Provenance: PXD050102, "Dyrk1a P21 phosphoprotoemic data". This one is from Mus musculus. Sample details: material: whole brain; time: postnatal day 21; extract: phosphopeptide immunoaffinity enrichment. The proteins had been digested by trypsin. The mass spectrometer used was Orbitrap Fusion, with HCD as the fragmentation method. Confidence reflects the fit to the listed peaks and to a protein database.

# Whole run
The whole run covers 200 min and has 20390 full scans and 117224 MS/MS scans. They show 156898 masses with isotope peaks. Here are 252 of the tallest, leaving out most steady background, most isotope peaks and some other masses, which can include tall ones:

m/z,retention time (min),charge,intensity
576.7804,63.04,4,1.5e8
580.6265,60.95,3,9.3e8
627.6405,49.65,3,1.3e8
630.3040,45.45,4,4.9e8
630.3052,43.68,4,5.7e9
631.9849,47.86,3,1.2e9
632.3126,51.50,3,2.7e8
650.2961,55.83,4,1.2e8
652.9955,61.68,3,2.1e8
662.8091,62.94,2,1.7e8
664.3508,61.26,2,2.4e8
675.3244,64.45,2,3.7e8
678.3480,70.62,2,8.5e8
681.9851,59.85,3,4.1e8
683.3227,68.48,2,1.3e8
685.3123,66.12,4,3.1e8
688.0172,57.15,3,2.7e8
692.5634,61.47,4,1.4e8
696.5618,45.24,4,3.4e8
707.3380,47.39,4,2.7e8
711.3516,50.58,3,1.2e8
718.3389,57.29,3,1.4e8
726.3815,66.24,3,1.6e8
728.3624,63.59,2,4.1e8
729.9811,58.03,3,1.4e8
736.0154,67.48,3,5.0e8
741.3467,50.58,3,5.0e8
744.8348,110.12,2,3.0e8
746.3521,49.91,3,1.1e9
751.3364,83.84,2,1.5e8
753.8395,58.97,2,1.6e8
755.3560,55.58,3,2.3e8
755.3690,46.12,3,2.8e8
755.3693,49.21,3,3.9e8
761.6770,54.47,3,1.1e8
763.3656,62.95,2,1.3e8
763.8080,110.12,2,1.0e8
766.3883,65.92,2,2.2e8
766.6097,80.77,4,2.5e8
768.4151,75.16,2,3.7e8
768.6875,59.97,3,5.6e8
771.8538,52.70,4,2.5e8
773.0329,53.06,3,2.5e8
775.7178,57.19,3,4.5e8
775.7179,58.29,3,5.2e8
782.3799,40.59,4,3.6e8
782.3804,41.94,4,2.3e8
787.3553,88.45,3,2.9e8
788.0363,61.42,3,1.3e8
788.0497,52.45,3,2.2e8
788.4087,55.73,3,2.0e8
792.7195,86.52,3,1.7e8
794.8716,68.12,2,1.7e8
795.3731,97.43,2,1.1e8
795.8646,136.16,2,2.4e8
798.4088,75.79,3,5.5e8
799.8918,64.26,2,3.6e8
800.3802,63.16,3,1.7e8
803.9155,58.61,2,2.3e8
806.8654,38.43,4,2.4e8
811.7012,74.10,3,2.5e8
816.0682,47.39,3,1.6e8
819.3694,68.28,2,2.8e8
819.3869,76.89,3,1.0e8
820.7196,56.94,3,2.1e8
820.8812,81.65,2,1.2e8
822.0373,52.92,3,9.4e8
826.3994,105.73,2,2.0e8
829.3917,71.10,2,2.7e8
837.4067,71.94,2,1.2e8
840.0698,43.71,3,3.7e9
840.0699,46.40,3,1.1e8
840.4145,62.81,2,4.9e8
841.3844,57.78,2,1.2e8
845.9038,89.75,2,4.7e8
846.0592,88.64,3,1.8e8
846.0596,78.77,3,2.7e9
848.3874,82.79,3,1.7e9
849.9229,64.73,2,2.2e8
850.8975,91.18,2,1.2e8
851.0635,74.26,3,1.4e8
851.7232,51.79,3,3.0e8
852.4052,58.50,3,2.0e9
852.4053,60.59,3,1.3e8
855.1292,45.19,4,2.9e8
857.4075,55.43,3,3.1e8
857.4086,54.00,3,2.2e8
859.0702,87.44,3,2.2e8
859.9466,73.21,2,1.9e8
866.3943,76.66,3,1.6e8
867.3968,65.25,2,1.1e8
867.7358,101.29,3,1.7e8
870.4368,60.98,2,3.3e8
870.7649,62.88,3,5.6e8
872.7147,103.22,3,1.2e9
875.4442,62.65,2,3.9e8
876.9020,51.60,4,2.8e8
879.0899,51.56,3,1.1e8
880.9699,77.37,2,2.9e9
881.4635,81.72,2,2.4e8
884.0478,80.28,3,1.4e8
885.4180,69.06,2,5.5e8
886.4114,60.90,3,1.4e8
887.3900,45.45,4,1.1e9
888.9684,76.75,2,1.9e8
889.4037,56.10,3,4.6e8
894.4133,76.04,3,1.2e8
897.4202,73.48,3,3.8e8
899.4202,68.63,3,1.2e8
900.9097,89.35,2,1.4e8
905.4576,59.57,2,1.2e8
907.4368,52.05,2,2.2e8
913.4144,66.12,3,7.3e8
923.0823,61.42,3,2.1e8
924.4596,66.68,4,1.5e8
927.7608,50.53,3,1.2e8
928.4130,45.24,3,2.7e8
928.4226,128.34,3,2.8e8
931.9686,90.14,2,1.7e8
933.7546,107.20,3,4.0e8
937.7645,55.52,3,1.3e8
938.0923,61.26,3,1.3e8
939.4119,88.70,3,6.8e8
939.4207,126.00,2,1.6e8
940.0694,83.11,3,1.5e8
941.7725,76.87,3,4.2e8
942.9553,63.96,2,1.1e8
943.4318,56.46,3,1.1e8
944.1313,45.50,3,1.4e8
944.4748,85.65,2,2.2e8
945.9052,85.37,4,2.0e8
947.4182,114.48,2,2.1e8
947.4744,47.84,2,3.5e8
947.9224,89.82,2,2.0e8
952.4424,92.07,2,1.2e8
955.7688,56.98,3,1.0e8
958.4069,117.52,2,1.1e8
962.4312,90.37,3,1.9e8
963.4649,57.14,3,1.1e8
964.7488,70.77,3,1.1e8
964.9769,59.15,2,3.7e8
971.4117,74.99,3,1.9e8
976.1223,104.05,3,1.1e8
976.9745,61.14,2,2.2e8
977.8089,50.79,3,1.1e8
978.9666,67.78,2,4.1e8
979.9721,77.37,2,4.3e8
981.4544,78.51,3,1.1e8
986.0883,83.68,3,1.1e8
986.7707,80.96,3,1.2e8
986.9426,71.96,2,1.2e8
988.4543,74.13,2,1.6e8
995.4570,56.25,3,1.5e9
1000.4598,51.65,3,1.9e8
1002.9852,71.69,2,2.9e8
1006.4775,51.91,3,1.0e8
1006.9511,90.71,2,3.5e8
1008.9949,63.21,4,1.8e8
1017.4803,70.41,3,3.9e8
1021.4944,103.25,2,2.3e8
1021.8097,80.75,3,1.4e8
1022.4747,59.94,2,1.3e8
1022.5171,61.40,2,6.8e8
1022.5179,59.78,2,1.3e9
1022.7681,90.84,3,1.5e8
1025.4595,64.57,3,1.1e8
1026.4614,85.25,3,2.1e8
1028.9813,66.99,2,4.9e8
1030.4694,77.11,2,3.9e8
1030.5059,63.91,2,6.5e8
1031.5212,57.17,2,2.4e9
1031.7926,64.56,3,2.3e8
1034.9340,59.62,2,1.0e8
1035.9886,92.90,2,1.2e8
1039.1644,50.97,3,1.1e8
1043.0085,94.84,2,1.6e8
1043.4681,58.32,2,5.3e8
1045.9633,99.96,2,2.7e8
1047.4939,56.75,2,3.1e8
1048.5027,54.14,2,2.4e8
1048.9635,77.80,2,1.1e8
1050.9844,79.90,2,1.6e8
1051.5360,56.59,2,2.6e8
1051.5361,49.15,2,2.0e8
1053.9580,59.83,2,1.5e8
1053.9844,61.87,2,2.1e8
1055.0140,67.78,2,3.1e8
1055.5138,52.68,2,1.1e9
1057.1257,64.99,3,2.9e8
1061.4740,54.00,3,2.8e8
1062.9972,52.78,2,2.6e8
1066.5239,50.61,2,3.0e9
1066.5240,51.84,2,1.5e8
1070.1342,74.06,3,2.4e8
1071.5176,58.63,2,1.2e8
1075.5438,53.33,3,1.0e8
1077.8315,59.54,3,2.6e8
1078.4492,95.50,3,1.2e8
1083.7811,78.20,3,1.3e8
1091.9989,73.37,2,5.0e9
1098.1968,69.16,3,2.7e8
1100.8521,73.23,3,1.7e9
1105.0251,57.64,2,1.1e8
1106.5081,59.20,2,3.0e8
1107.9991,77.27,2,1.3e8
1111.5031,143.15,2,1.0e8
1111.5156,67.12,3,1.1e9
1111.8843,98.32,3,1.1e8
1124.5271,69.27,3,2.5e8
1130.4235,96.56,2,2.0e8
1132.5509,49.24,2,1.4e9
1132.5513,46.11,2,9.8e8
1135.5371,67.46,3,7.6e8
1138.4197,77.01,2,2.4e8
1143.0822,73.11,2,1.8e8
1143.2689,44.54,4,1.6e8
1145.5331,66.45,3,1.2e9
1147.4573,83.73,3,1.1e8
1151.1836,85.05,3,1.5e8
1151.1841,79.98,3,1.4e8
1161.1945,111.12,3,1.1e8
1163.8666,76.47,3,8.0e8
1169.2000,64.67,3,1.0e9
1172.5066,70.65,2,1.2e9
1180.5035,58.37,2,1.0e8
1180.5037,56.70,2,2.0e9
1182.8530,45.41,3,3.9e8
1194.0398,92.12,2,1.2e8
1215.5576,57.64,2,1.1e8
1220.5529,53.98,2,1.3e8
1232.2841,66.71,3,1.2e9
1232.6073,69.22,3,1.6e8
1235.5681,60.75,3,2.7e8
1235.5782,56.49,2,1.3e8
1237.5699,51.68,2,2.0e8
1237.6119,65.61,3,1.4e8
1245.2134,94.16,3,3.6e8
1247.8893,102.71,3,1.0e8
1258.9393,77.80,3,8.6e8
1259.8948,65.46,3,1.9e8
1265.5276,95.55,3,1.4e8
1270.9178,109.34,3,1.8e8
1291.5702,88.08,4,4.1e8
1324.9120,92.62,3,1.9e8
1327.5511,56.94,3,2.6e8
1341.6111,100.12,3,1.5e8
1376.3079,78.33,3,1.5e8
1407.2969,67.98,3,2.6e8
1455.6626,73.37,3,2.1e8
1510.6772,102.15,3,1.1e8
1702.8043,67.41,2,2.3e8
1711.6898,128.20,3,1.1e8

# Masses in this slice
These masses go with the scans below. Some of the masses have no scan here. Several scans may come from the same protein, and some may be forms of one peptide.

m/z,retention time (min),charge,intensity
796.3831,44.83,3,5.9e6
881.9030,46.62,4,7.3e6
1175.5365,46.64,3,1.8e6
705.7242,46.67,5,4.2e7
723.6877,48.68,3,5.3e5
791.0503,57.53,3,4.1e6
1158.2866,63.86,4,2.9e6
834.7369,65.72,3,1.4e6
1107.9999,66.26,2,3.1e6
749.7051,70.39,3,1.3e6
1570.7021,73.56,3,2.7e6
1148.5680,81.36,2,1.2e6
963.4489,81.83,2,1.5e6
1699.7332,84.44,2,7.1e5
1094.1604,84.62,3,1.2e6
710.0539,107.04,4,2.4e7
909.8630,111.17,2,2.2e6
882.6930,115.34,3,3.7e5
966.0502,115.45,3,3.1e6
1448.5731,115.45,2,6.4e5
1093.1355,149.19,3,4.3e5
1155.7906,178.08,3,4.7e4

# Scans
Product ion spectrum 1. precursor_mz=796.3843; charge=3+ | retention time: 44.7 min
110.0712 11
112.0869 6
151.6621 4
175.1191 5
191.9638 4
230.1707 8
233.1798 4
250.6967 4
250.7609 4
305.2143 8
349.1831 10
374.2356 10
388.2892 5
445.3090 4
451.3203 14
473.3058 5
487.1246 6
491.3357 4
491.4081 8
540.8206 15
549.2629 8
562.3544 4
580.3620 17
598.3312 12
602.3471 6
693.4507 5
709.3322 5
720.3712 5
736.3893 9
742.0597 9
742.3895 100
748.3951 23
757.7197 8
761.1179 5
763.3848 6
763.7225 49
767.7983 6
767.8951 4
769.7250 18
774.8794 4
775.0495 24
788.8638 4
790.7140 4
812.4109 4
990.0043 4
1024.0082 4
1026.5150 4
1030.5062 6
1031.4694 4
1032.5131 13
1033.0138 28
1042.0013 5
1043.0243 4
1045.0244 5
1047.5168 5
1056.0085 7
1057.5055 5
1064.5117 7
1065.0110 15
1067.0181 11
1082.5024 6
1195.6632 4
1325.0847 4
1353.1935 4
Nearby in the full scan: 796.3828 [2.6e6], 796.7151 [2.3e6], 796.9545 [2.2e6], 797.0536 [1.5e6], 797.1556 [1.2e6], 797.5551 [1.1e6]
Explained peaks: 112.0869 [imm. R-17], 175.1191 [y1], 305.2143 [whole tag], 349.1831 [y3], 473.3058 [b2-98], 540.8206 [y7(2+)], 549.2629 [y5], 598.3312 [y8(2+)], 602.3471 [b3-98], 720.3712 [y10(2+)], 763.7225 [precursor-98(3+)], 775.0495 [precursor-64(3+)], 790.7140 [precursor-17(3+)], 1195.6632 [y8]
Sequence: (tmtpro)-S(ph)VEM(ox)TEDDK(tmtpro)VAESSR
P(correct): 98%
Close rivals: none close

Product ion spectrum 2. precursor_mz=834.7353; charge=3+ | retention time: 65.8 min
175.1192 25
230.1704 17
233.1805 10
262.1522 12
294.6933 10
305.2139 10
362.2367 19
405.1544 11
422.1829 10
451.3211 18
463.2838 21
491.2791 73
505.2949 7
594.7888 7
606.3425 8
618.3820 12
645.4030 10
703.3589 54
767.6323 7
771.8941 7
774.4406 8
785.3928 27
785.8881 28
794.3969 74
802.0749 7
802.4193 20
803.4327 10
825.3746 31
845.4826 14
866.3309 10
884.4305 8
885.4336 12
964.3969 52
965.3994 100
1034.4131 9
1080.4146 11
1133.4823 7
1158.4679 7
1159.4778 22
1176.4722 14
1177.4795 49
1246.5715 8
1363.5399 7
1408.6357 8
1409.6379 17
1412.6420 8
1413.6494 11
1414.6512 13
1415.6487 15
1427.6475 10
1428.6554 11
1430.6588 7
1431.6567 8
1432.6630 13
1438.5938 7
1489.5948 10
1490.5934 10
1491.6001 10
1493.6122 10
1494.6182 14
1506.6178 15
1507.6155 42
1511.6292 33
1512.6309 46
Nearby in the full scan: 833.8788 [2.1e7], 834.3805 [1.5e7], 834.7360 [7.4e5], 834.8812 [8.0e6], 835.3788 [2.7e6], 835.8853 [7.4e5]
Explained peaks: 294.6933 [y2(2+)], 305.2139 [whole tag], 451.3211 [y1], 505.2949 [b2], 618.3820 [b3], 645.4030 [y3], 774.4406 [y4], 802.0749 [precursor-98(3+)], 845.4826 [y5]
Sequence: (tmtpro)-EALQS(ph)EEDEEIAEGHK(tmtpro)
P(correct): 90%
Close rivals: none close

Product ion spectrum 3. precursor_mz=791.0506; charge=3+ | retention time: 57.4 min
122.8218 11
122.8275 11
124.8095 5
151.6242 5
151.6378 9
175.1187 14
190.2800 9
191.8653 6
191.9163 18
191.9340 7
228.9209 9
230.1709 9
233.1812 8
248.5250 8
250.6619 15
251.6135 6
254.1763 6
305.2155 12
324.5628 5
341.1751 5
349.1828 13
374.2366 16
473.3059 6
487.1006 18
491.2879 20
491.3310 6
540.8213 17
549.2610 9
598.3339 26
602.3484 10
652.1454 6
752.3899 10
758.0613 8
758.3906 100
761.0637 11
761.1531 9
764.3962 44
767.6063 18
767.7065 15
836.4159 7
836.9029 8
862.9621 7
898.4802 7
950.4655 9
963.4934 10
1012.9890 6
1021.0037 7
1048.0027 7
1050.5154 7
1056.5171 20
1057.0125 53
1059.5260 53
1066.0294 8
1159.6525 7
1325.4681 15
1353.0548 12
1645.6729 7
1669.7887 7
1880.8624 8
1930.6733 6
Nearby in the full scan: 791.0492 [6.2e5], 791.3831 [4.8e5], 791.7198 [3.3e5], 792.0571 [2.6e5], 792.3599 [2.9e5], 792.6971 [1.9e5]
Against scan 1, the neutral mass is about 16.00 Da lighter. Shared peaks include scan 1's y1, y3, y5, y7(2+) and y8(2+).
Explained peaks: 175.1187 [y1], 305.2155 [whole tag], 349.1828 [y3], 473.3059 [b2-98], 540.8213 [y7(2+)], 549.2610 [y5], 598.3339 [y8(2+)], 602.3484 [b3-98], 758.3906 [precursor-98(3+)], 836.4159 [y12(2+)], 862.9621 [b10-98(2+)], 898.4802 [b11-98(2+)], 950.4655 [y14(2+)]
Sequence: (tmtpro)-S(ph)VEMTEDDK(tmtpro)VAESSR
P(correct): 99%
Close rivals: none close

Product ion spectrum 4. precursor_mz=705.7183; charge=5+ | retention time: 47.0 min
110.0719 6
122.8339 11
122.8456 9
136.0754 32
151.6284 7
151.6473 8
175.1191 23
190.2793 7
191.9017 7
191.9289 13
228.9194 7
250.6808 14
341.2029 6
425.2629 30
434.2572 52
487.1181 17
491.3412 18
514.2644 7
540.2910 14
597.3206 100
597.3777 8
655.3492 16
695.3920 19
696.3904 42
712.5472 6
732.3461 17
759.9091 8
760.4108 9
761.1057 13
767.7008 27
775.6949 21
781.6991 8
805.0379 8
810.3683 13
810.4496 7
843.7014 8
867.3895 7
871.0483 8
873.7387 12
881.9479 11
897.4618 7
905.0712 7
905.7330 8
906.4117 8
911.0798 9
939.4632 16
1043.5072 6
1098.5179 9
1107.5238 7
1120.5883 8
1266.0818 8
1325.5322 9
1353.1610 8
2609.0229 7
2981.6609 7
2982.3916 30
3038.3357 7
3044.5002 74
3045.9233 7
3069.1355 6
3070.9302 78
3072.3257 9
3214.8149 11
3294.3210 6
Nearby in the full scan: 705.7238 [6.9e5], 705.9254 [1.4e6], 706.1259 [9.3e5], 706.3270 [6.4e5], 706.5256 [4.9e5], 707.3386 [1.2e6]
Explained peaks: 110.0719 [imm. H], 136.0754 [imm. Y], 175.1191 [y1], 425.2629 [y3], 434.2572 [b1], 514.2644 [internal-DEIR], 540.2910 [y4], 597.3206 [b2], 695.3920 [y11(2+)], 696.3904 [b3], 759.9091 [y12(2+)], 760.4108 [y12(2+) iso1], 881.9479 [y14(2+)], 897.4618 [b5], 905.7330 [y22(3+)], 939.4632 [y15(2+)], 1107.5238 [y18-17(2+)], 1120.5883 [y9]
Sequence: (tmtpro)-EYVNSTS(ph)EESHDEDEIRPVQQQDLHR
P(correct): 30%
Close rivals: (tmtpro)-EYVNSTSEES(ph)HDEDEIRPVQQQDLHR, 30%; (tmtpro)-EYVNST(ph)SEESHDEDEIRPVQQQDLHR, 25%; (tmtpro)-EYVNS(ph)TSEESHDEDEIRPVQQQDLHR, 5%
Too few site-determining ions to place the modification firmly.

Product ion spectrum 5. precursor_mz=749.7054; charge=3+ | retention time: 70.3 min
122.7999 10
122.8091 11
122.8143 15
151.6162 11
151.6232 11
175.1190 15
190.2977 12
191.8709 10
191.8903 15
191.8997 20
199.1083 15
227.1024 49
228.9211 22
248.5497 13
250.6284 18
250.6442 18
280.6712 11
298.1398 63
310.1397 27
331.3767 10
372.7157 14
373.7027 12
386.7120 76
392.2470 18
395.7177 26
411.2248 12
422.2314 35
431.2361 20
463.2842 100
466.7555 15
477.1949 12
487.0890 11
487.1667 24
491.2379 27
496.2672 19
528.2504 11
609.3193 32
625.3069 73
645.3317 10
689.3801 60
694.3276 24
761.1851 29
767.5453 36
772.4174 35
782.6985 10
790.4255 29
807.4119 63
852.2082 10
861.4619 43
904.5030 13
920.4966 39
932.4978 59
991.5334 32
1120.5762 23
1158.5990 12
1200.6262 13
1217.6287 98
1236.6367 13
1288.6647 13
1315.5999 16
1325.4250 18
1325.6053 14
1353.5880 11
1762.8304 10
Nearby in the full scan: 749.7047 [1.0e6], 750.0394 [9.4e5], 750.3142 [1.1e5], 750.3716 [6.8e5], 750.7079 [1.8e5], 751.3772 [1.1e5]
Explained peaks: 175.1190 [y1], 199.1083 [internal-PE-28], 227.1024 [internal-PE], 298.1398 [internal-APE], 392.2470 [b1], 411.2248 [internal-PEAL], 463.2842 [b2], 496.2672 [y9-98(2+)], 528.2504 [y4], 609.3193 [y11-98(2+)], 625.3069 [y5], 689.3801 [b4], 694.3276 [y6-98], 772.4174 [b5-18], 790.4255 [b5], 807.4119 [y7-98], 861.4619 [b6], 904.5030 [a7], 920.4966 [y8-98], 932.4978 [b7], 991.5334 [y9-98], 1120.5762 [y10-98], 1158.5990 [b9], 1217.6287 [y11-98], 1288.6647 [y12-98], 1315.5999 [y11]
Sequence: (tmtpro)-SAPETAAPEALLS(ph)PHSER
P(correct): 99%
Close rivals: none close

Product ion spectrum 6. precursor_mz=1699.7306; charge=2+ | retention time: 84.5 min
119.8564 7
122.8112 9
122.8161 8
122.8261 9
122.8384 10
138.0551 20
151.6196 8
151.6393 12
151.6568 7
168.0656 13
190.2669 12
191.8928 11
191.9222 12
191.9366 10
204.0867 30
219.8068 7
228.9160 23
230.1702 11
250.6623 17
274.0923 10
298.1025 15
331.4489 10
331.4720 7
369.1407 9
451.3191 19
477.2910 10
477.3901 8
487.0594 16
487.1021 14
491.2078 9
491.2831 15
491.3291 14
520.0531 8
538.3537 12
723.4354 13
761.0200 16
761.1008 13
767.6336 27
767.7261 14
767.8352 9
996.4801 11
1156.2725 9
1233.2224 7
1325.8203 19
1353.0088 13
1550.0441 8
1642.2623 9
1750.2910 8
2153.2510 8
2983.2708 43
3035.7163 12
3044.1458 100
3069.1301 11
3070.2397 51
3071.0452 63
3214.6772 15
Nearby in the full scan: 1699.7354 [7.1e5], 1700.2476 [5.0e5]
Explained peaks: -
Sequence: no reliable match

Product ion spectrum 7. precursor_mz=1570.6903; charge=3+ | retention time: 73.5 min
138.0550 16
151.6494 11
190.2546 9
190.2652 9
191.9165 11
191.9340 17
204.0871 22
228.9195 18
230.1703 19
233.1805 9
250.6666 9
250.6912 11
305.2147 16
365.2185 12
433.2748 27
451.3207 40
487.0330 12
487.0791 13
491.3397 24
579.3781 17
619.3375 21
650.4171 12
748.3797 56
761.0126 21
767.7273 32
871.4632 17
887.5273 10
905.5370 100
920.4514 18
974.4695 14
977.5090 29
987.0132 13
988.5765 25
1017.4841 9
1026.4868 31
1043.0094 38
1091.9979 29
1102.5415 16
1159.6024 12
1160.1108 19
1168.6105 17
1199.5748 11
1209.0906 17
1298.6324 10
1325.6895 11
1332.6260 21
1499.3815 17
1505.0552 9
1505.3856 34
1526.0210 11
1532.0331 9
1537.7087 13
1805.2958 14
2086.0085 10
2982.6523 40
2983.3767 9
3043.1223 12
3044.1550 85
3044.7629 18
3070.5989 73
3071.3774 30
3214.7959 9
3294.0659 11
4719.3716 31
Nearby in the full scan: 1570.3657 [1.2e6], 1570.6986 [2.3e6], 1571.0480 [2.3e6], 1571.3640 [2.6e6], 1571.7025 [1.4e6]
Explained peaks: 305.2147 [whole tag], 365.2185 [internal-PPGI], 433.2748 [b1], 451.3207 [y1], 579.3781 [y2], 619.3375 [b3], 650.4171 [y3], 748.3797 [b4], 887.5273 [y6-18], 905.5370 [y6], 920.4514 [y15-98(2+)], 974.4695 [b6], 988.5765 [y7-98], 1026.4868 [y17-98(2+)], 1102.5415 [b8], 1298.6324 [y9], 1332.6260 [b10], 1537.7087 [precursor-98(3+)]
Sequence: (tmtpro)-QGEEPEGATESTGNQESC(cam)PPGIPDTGS(ph)ASRPDT(ph)PGTAQK(tmtpro) at M+1
P(correct): 30%
Close rivals: (tmtpro)-QGEEPEGATESTGNQESC(cam)PPGIPDTGSAS(ph)RPDT(ph)PGTAQK(tmtpro) at M+1, 30%; (tmtpro)-QGEEPEGATESTGNQESC(cam)PPGIPDT(ph)GSASRPDT(ph)PGTAQK(tmtpro) at M+1, 25%; another sequence or form, 15%
Too few site-determining ions to place the modification firmly.

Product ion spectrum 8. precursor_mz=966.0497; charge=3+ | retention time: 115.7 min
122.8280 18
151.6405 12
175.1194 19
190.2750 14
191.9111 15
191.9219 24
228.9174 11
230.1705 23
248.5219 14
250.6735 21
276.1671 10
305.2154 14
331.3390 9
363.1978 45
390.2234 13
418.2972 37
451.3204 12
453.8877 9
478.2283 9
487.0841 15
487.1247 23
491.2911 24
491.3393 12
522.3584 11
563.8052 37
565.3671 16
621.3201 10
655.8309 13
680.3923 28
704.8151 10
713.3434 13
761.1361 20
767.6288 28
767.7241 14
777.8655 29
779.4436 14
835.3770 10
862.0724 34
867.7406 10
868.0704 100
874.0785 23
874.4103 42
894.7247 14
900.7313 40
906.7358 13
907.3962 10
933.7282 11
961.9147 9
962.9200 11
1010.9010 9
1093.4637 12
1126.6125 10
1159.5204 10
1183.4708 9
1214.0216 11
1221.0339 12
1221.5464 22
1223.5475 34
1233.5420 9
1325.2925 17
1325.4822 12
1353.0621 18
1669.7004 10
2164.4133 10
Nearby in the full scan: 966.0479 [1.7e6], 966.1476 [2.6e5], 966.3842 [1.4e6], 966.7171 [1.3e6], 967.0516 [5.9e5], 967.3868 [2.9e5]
Explained peaks: 175.1194 [y1], 276.1671 [y2], 305.2154 [whole tag], 363.1978 [y3], 418.2972 [b1], 478.2283 [y4], 563.8052 [y7(2+)], 565.3671 [b2], 621.3201 [y8(2+)], 655.8309 [y9-98(2+)], 680.3923 [b3], 704.8151 [y9(2+)], 713.3434 [y10-98(2+)], 777.8655 [y11-98(2+)], 835.3770 [y12-98(2+)], 1126.6125 [y7]
Sequence: (tmtpro)-LFDS(ph)S(ph)DDEDS(ph)DSK(tmtpro)EDSTR
P(correct): 98%
Close rivals: none close

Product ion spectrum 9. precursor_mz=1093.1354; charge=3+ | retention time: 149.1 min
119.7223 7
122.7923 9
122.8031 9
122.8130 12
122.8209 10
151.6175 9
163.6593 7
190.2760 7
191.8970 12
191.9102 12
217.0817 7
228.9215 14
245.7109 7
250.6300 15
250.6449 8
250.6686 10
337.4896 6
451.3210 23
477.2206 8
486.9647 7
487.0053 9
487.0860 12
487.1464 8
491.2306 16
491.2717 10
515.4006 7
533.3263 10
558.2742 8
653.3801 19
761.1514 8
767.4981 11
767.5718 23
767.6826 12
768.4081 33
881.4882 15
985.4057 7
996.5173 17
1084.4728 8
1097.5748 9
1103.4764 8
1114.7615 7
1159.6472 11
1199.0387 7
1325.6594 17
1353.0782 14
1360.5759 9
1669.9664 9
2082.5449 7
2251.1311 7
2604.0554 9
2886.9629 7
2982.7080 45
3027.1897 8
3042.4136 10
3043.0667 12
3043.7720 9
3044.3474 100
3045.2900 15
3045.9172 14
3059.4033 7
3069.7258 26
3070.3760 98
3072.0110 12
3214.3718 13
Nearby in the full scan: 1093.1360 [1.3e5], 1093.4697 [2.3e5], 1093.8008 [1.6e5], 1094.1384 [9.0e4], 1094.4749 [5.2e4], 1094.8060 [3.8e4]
Explained peaks: 451.3210 [y1], 533.3263 [b2], 653.3801 [y3], 768.4081 [y4], 881.4882 [y5], 996.5173 [y6], 1097.5748 [y7], 1360.5759 [b9-98]
Sequence: (tmtpro)-LDSM(ox)S(ph)S(ph)VEEDDYDTLTDIDSDK(tmtpro)
P(correct): 40%
Close rivals: (tmtpro)-LDS(ph)M(ox)SS(ph)VEEDDYDTLTDIDSDK(tmtpro), 20%; (tmtpro)-LDS(ph)M(ox)S(ph)SVEEDDYDTLTDIDSDK(tmtpro), 20%; another sequence or form, 20%
Too few site-determining ions to place the modification firmly.

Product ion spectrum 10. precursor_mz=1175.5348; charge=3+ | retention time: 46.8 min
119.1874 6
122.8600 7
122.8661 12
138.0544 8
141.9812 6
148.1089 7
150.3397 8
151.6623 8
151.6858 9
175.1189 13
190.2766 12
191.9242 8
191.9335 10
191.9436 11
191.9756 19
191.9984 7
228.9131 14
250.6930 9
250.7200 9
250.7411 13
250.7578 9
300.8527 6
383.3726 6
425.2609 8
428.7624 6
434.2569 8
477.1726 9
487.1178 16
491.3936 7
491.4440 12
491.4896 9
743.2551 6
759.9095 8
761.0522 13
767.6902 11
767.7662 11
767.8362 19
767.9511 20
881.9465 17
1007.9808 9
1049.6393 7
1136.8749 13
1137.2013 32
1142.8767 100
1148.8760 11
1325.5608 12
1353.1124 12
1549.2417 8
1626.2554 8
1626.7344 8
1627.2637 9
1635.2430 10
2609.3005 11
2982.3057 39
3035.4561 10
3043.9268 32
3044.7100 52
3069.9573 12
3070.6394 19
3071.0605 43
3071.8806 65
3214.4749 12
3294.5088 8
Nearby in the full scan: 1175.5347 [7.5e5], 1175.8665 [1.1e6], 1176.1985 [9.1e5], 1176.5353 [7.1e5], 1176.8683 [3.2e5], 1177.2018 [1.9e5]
Explained peaks: 175.1189 [y1], 425.2609 [y3], 434.2569 [b1], 759.9095 [y12(2+)], 881.9465 [y14(2+)], 1007.9808 [y16(2+)], 1142.8767 [precursor-98(3+)]
Sequence: (tmtpro)-EY(ph)VNSTSEESHDEDEIRPVQQQDLHR
P(correct): 40%
Close rivals: (tmtpro)-EYVNS(ph)TSEESHDEDEIRPVQQQDLHR, 10%; another sequence or form, 50%
Too few site-determining ions to place the modification firmly.

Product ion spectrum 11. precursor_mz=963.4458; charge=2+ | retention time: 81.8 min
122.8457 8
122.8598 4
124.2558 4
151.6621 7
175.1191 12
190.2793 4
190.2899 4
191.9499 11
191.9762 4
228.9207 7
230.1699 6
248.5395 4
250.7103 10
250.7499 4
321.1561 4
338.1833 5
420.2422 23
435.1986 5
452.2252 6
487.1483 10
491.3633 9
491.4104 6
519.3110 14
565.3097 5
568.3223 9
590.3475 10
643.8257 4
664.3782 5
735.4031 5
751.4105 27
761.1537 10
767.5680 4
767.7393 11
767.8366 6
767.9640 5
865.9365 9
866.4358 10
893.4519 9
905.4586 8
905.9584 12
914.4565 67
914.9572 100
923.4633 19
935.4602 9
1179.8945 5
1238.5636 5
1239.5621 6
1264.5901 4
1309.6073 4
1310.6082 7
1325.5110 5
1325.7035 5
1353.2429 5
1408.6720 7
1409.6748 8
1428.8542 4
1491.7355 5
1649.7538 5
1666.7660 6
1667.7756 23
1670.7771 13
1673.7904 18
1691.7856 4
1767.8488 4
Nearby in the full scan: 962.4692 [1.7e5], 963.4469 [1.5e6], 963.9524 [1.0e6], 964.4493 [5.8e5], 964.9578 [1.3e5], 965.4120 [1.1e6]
Explained peaks: 175.1191 [y1], 321.1561 [y2-17], 338.1833 [y2], 420.2422 [b1], 435.1986 [y3-17], 452.2252 [y3], 519.3110 [b2], 565.3097 [y4], 590.3475 [b3], 664.3782 [y5], 751.4105 [y6], 866.4358 [y7], 893.4519 [b6], 914.4565 [precursor-98(2+)], 914.9572 [precursor-98(2+) iso1], 935.4602 [y8-98], 1238.5636 [y11-98], 1239.5621 [y11-98 iso1], 1309.6073 [y12-98], 1310.6082 [y12-98 iso1], 1408.6720 [y13-98], 1409.6748 [y13-98 iso1]
Sequence: (tmtpro)-DVASTDS(ph)DSVLNYR
P(correct): 98%
Close rivals: none close

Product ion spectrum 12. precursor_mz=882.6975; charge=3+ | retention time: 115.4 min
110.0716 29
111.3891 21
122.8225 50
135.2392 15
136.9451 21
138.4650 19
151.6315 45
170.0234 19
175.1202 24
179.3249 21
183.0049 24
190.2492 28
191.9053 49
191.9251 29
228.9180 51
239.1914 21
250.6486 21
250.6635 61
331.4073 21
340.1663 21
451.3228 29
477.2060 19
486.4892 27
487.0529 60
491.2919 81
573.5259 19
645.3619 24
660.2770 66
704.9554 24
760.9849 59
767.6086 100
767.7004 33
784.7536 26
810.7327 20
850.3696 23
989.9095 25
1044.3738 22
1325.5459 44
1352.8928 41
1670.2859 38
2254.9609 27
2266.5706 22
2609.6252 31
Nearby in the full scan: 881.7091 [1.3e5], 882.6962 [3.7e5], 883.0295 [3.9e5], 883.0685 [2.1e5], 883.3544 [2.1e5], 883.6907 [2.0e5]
Explained peaks: -
Sequence: not identified

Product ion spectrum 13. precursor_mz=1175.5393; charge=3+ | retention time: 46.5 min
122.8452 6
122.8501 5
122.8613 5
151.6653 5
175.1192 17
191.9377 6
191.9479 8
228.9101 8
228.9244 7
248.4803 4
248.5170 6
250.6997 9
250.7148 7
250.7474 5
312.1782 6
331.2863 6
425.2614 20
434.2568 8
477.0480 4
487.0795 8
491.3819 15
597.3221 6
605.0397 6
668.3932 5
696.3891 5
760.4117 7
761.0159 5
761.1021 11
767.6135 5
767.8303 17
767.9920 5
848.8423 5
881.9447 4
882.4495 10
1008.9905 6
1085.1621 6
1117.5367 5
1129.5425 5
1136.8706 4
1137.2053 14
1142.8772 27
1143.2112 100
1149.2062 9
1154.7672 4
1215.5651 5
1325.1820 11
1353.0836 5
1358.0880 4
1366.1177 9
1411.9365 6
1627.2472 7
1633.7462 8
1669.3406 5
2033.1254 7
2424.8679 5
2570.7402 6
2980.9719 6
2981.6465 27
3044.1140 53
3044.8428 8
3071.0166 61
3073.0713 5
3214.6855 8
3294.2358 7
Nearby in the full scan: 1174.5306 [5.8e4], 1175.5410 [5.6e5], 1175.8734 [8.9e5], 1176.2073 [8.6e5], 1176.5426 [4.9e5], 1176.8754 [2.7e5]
Explained peaks: 175.1192 [y1], 312.1782 [y2], 425.2614 [y3], 434.2568 [b1], 597.3221 [b2], 668.3932 [a3], 696.3891 [b3], 881.9447 [y14(2+)], 1142.8772 [precursor-98(3+)], 1143.2112 [precursor-98(3+) iso1], 1358.0880 [y22(2+)], 1366.1177 [y23-98(2+)]
Sequence: (tmtpro)-EYVNS(ph)TSEESHDEDEIRPVQQQDLHR
P(correct): 40%
Close rivals: (tmtpro)-EYVNSTS(ph)EESHDEDEIRPVQQQDLHR, 20%; (tmtpro)-EYVNSTSEES(ph)HDEDEIRPVQQQDLHR, 15%; (tmtpro)-EYVNST(ph)SEESHDEDEIRPVQQQDLHR, 15%
Too few site-determining ions to place the modification firmly.

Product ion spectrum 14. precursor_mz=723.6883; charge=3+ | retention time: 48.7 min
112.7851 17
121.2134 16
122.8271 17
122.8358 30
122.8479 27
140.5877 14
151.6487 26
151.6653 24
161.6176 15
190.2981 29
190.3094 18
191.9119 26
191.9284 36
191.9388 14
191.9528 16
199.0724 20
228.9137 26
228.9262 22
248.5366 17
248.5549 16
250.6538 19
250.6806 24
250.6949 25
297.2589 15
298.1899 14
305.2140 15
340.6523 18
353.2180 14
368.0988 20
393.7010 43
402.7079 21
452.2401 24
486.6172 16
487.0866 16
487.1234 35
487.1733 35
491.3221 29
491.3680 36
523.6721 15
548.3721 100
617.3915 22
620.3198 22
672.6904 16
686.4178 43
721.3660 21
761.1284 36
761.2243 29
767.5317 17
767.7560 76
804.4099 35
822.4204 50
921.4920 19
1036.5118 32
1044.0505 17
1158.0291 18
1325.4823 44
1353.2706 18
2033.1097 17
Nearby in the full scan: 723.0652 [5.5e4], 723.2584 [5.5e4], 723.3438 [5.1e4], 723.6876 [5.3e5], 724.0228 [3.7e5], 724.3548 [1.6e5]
Explained peaks: 305.2140 [whole tag], 548.3721 [y2], 617.3915 [y3-98], 620.3198 [b3], 721.3660 [b4], 804.4099 [b5-18], 822.4204 [b5], 921.4920 [b6]
Sequence: (tmtpro)-EGETTVNTETSS(ph)PK(tmtpro) at M+1
P(correct): 45%
Close rivals: (tmtpro)-EGETTVN(deam)T(ph)ETSSPK(tmtpro), 5%; another sequence or form, 50%

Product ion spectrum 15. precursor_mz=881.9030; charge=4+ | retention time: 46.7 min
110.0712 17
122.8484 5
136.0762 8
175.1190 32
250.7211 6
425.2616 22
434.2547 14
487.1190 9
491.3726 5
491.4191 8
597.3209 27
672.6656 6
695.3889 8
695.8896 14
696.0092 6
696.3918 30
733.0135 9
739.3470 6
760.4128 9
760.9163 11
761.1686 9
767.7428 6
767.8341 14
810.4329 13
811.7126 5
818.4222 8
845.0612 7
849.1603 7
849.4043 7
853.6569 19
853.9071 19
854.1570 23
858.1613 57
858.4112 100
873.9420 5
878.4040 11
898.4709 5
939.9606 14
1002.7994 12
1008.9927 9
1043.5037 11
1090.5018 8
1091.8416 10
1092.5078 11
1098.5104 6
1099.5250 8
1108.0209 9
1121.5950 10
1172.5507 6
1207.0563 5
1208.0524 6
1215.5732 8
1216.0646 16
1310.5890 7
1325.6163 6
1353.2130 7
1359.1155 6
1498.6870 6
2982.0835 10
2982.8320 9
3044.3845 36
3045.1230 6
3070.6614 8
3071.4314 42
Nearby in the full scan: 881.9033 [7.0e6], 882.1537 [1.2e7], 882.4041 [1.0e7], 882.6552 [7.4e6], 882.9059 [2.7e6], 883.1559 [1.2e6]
Explained peaks: 110.0712 [imm. H], 136.0762 [imm. Y], 175.1190 [y1], 425.2616 [y3], 434.2547 [b1], 597.3209 [b2], 695.3889 [y11(2+)], 696.3918 [b3], 810.4329 [b4], 1325.6163 [b9-98]
Sequence: (tmtpro)-EYVNS(ph)TSEESHDEDEIRPVQQQDLHR
P(correct): 40%
Close rivals: (tmtpro)-EYVNSTS(ph)EESHDEDEIRPVQQQDLHR, 20%; (tmtpro)-EYVNST(ph)SEESHDEDEIRPVQQQDLHR, 15%; (tmtpro)-EYVNSTSEES(ph)HDEDEIRPVQQQDLHR, 10%
Too few site-determining ions to place the modification firmly.

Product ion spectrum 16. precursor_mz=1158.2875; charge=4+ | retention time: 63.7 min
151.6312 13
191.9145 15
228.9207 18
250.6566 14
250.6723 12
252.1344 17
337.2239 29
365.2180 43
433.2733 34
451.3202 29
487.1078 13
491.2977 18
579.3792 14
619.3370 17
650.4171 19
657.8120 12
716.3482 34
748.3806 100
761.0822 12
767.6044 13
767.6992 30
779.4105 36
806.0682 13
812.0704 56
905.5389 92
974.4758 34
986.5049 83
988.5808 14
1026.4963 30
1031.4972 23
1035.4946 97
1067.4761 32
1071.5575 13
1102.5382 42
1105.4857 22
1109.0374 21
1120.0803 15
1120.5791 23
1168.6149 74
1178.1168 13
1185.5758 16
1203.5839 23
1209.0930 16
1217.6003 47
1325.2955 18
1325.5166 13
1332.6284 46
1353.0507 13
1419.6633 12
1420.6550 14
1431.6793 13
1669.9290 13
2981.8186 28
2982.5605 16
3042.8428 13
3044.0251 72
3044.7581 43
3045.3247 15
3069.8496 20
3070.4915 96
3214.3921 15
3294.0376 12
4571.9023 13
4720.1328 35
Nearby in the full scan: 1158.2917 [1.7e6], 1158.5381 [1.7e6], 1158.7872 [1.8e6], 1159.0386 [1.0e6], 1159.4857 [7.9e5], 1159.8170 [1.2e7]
Explained peaks: 252.1344 [internal-PPG], 365.2180 [internal-PPGI], 433.2733 [b1], 451.3202 [y1], 579.3792 [y2], 619.3370 [b3], 650.4171 [y3], 748.3806 [b4], 812.0704 [y21(3+)], 905.5389 [y6], 974.4758 [b6], 986.5049 [y17-98(2+)], 988.5808 [y7-98], 1026.4963 [y17-18(2+)], 1031.4972 [b7], 1035.4946 [y17(2+)], 1071.5575 [y19-98(2+)], 1102.5382 [b8], 1120.0803 [y20-98(2+)], 1120.5791 [y20-98(2+) iso1], 1168.6149 [y21-98(2+)], 1185.5758 [b9-18], 1203.5839 [b9], 1209.0930 [y21-17(2+)], 1217.6003 [y21(2+)], 1332.6284 [b10], 1419.6633 [b11], 1420.6550 [b11 iso1]
Sequence: (tmtpro)-QGEEPEGATESTGNQESC(cam)PPGIPDTGSASRPDT(ph)PGTAQK(tmtpro) at M+1
P(correct): 60%
Close rivals: (tmtpro)-QGEEPEGATESTGN(deam)QESC(cam)PPGIPDTGSASRPDT(ph)PGTAQK(tmtpro), 10%; (tmtpro)-QGEEPEGATESTGNQESC(cam)PPGIPDTGS(ph)ASRPDTPGTAQK(tmtpro) at M+1, 5%; another sequence or form, 25%

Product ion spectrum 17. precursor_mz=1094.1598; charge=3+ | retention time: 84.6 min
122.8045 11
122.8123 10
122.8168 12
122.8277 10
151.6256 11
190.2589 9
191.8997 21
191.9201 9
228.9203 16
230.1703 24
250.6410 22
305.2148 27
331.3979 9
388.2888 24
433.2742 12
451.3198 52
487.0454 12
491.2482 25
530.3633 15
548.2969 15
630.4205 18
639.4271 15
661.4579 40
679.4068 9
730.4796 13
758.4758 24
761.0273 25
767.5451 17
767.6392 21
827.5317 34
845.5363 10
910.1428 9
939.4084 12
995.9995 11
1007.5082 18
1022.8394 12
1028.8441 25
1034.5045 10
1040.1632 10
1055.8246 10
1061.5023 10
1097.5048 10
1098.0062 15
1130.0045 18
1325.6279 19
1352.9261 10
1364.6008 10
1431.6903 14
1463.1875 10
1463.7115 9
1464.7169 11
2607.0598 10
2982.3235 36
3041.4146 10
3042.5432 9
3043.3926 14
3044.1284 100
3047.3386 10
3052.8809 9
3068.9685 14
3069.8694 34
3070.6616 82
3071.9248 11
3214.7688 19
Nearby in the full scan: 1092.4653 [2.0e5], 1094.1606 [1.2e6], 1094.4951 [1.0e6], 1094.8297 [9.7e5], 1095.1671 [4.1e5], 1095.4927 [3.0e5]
Explained peaks: 305.2148 [whole tag], 433.2742 [b1], 451.3198 [y1], 548.2969 [b2], 630.4205 [y6-98(2+)], 661.4579 [y3], 679.4068 [y6(2+)], 730.4796 [y4-98], 827.5317 [y5-98], 939.4084 [b5], 1061.5023 [precursor-98(3+)], 1098.0062 [y13-18(2+)]
Sequence: (tmtpro)-QDEM(ox)DES(ph)DDDLDDK(tmtpro)PS(ph)PIK(tmtpro)
P(correct): 90%
Close rivals: none close

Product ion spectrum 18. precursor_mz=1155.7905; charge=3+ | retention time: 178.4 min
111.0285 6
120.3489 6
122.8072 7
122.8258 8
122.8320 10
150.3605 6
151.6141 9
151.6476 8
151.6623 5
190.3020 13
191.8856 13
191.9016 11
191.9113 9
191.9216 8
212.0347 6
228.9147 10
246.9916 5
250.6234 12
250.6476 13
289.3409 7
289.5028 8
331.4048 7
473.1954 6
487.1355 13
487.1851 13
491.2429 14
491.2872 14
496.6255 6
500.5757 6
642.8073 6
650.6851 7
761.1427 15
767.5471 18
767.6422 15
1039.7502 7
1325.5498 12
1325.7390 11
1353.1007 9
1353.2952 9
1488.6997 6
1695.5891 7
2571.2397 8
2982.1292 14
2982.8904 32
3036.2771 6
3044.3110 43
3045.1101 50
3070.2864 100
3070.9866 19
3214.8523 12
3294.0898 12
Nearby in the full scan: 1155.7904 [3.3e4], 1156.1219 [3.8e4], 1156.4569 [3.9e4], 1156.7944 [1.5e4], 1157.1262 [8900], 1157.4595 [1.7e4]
Explained peaks: -
Sequence: none found

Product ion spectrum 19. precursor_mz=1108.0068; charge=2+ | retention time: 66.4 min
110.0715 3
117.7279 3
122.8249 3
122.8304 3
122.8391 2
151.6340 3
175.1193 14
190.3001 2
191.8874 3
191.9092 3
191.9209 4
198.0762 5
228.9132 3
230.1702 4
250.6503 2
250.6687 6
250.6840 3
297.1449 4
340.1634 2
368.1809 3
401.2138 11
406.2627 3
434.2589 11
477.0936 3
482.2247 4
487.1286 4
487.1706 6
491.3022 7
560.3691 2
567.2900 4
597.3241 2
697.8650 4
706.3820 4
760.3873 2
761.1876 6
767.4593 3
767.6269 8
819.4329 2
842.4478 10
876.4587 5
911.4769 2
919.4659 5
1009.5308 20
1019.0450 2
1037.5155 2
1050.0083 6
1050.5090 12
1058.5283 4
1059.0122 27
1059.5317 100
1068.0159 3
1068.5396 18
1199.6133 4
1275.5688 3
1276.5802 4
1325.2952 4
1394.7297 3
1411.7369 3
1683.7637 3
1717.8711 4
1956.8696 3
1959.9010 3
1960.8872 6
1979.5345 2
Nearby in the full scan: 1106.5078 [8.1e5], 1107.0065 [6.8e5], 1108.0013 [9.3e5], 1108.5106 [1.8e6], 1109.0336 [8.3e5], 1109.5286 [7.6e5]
Explained peaks: 175.1193 [y1], 406.2627 [a1], 434.2589 [b1], 597.3241 [b2], 760.3873 [b3], 842.4478 [y8], 1058.5283 [y10], 1059.0122 [precursor-98(2+)], 1275.5688 [b8-98], 1276.5802 [b8-98 iso1], 1683.7637 [y15-98]
Sequence: (tmtpro)-EYYS(ph)TESEPLTNGGQR
P(correct): 50%
Close rivals: (tmtpro)-EYYST(ph)ESEPLTNGGQR, 20%; another sequence or form, 30%
Too few site-determining ions to place the modification firmly.

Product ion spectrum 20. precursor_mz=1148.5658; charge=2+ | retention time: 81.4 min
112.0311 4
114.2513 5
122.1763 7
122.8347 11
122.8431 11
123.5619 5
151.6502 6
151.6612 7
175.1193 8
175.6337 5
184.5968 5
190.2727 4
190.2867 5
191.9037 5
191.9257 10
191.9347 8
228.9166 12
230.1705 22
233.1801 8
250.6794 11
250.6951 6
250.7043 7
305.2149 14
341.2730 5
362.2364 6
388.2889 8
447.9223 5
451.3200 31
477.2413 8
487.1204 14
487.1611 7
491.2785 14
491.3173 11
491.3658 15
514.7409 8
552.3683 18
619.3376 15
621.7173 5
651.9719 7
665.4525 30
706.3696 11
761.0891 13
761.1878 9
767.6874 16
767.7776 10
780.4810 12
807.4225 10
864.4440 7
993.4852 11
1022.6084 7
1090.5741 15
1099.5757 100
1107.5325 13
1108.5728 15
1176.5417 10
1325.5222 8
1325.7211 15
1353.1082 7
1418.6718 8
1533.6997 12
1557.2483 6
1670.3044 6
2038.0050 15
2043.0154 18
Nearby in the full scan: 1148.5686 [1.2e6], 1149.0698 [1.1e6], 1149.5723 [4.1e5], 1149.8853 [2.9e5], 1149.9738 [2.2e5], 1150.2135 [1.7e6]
Explained peaks: 305.2149 [whole tag], 362.2364 [b1], 451.3200 [y1], 491.2785 [b2], 552.3683 [y2], 619.3376 [b3], 665.4525 [y3], 706.3696 [b4], 780.4810 [y4], 807.4225 [b5], 864.4440 [b6], 993.4852 [b7], 1022.6084 [y6], 1099.5757 [precursor-98(2+)], 1107.5325 [b8], 1176.5417 [b9-98], 1418.6718 [b11-98], 1533.6997 [b12-98]
Sequence: (tmtpro)-GEQSTGENS(ph)LEDLTK(tmtpro)
P(correct): 99%
Close rivals: none close

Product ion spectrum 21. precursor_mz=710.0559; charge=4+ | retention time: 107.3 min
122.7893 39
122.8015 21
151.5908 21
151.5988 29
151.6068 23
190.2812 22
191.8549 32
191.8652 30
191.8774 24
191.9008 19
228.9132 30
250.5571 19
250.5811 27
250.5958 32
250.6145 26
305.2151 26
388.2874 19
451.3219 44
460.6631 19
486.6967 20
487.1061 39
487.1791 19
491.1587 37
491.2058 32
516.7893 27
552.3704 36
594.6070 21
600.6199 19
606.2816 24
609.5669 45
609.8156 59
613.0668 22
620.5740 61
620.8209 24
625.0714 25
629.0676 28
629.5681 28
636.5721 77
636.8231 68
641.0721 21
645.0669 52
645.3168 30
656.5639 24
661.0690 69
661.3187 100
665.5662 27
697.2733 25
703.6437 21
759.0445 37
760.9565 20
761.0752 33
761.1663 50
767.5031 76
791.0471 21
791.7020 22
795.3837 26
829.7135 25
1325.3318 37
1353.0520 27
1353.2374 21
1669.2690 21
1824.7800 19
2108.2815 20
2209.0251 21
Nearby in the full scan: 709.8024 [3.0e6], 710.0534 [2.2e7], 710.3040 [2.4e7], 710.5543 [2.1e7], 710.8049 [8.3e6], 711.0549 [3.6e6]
Explained peaks: -
Sequence: unidentified

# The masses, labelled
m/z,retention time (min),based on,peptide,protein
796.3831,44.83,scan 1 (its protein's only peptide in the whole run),(tmtpro)-S(ph)VEM(ox)TEDDK(tmtpro)VAESSR,Wnk3 (rests on one peptide)
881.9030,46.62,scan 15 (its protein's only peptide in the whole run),(tmtpro)-EYVNS(ph)TSEESHDEDEIRPVQQQDLHR (site uncertain),Atad1 (rests on one peptide)
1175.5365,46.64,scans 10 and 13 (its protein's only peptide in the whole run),(tmtpro)-EYVNS(ph)TSEESHDEDEIRPVQQQDLHR (site uncertain),Atad1 (rests on one peptide)
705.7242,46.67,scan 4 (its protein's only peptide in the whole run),(tmtpro)-EYVNSTS(ph)EESHDEDEIRPVQQQDLHR (site uncertain),Atad1 (rests on one peptide)
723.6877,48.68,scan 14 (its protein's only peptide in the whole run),(tmtpro)-EGETTVNTETSS(ph)PK(tmtpro) at M+1 (only a guess),"Wnk3, if the peptide is right (rests on one peptide)"
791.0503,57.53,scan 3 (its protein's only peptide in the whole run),(tmtpro)-S(ph)VEMTEDDK(tmtpro)VAESSR,Wnk3 (rests on one peptide)
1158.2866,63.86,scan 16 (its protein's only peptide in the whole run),(tmtpro)-QGEEPEGATESTGNQESC(cam)PPGIPDTGSASRPDT(ph)PGTAQK(tmtpro) at M+1 (uncertain),"Ppp1r1a, if the peptide is right (rests on one peptide)"
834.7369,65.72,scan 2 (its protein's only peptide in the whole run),(tmtpro)-EALQS(ph)EEDEEIAEGHK(tmtpro),Ecm2 (rests on one peptide)
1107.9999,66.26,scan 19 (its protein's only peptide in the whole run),(tmtpro)-EYYS(ph)TESEPLTNGGQR (only a guess),"Bltp3b, if the peptide is right (rests on one peptide)"
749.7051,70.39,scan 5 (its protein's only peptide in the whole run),(tmtpro)-SAPETAAPEALLS(ph)PHSER,Kmt2c (rests on one peptide)
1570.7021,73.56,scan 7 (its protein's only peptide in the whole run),(tmtpro)-QGEEPEGATESTGNQESC(cam)PPGIPDTGS(ph)ASRPDT(ph)PGTAQK(tmtpro) at M+1 (only a guess),"Ppp1r1a, if the peptide is right (rests on one peptide)"
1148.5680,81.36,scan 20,(tmtpro)-GEQSTGENS(ph)LEDLTK(tmtpro),Asap1
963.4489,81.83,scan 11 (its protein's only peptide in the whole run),(tmtpro)-DVASTDS(ph)DSVLNYR,Bltp3b (rests on one peptide)
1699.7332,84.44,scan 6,unknown,-
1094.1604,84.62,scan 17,(tmtpro)-QDEM(ox)DES(ph)DDDLDDK(tmtpro)PS(ph)PIK(tmtpro),Asap1
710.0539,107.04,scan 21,unknown,-
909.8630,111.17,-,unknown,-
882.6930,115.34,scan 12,unknown,-
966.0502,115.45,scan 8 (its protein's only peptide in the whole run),(tmtpro)-LFDS(ph)S(ph)DDEDS(ph)DSK(tmtpro)EDSTR,Nol8 (rests on one peptide)
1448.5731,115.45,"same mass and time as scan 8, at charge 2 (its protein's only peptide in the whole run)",(tmtpro)-LFDS(ph)S(ph)DDEDS(ph)DSK(tmtpro)EDSTR,Nol8 (rests on one peptide)
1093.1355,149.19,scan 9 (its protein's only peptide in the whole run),(tmtpro)-LDSM(ox)S(ph)S(ph)VEEDDYDTLTDIDSDK(tmtpro) (only a guess),"Sidt2, if the peptide is right (rests on one peptide)"
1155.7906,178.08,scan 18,unknown,-

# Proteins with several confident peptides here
- Scans 17 and 20: 2 peptides of Arf-GAP with SH3 domain, ANK repeat and PH domain-containing protein 1 (Asap1, Q9QWY8). These scans cover residues 440-454 and 726-744 of its 1147 residues.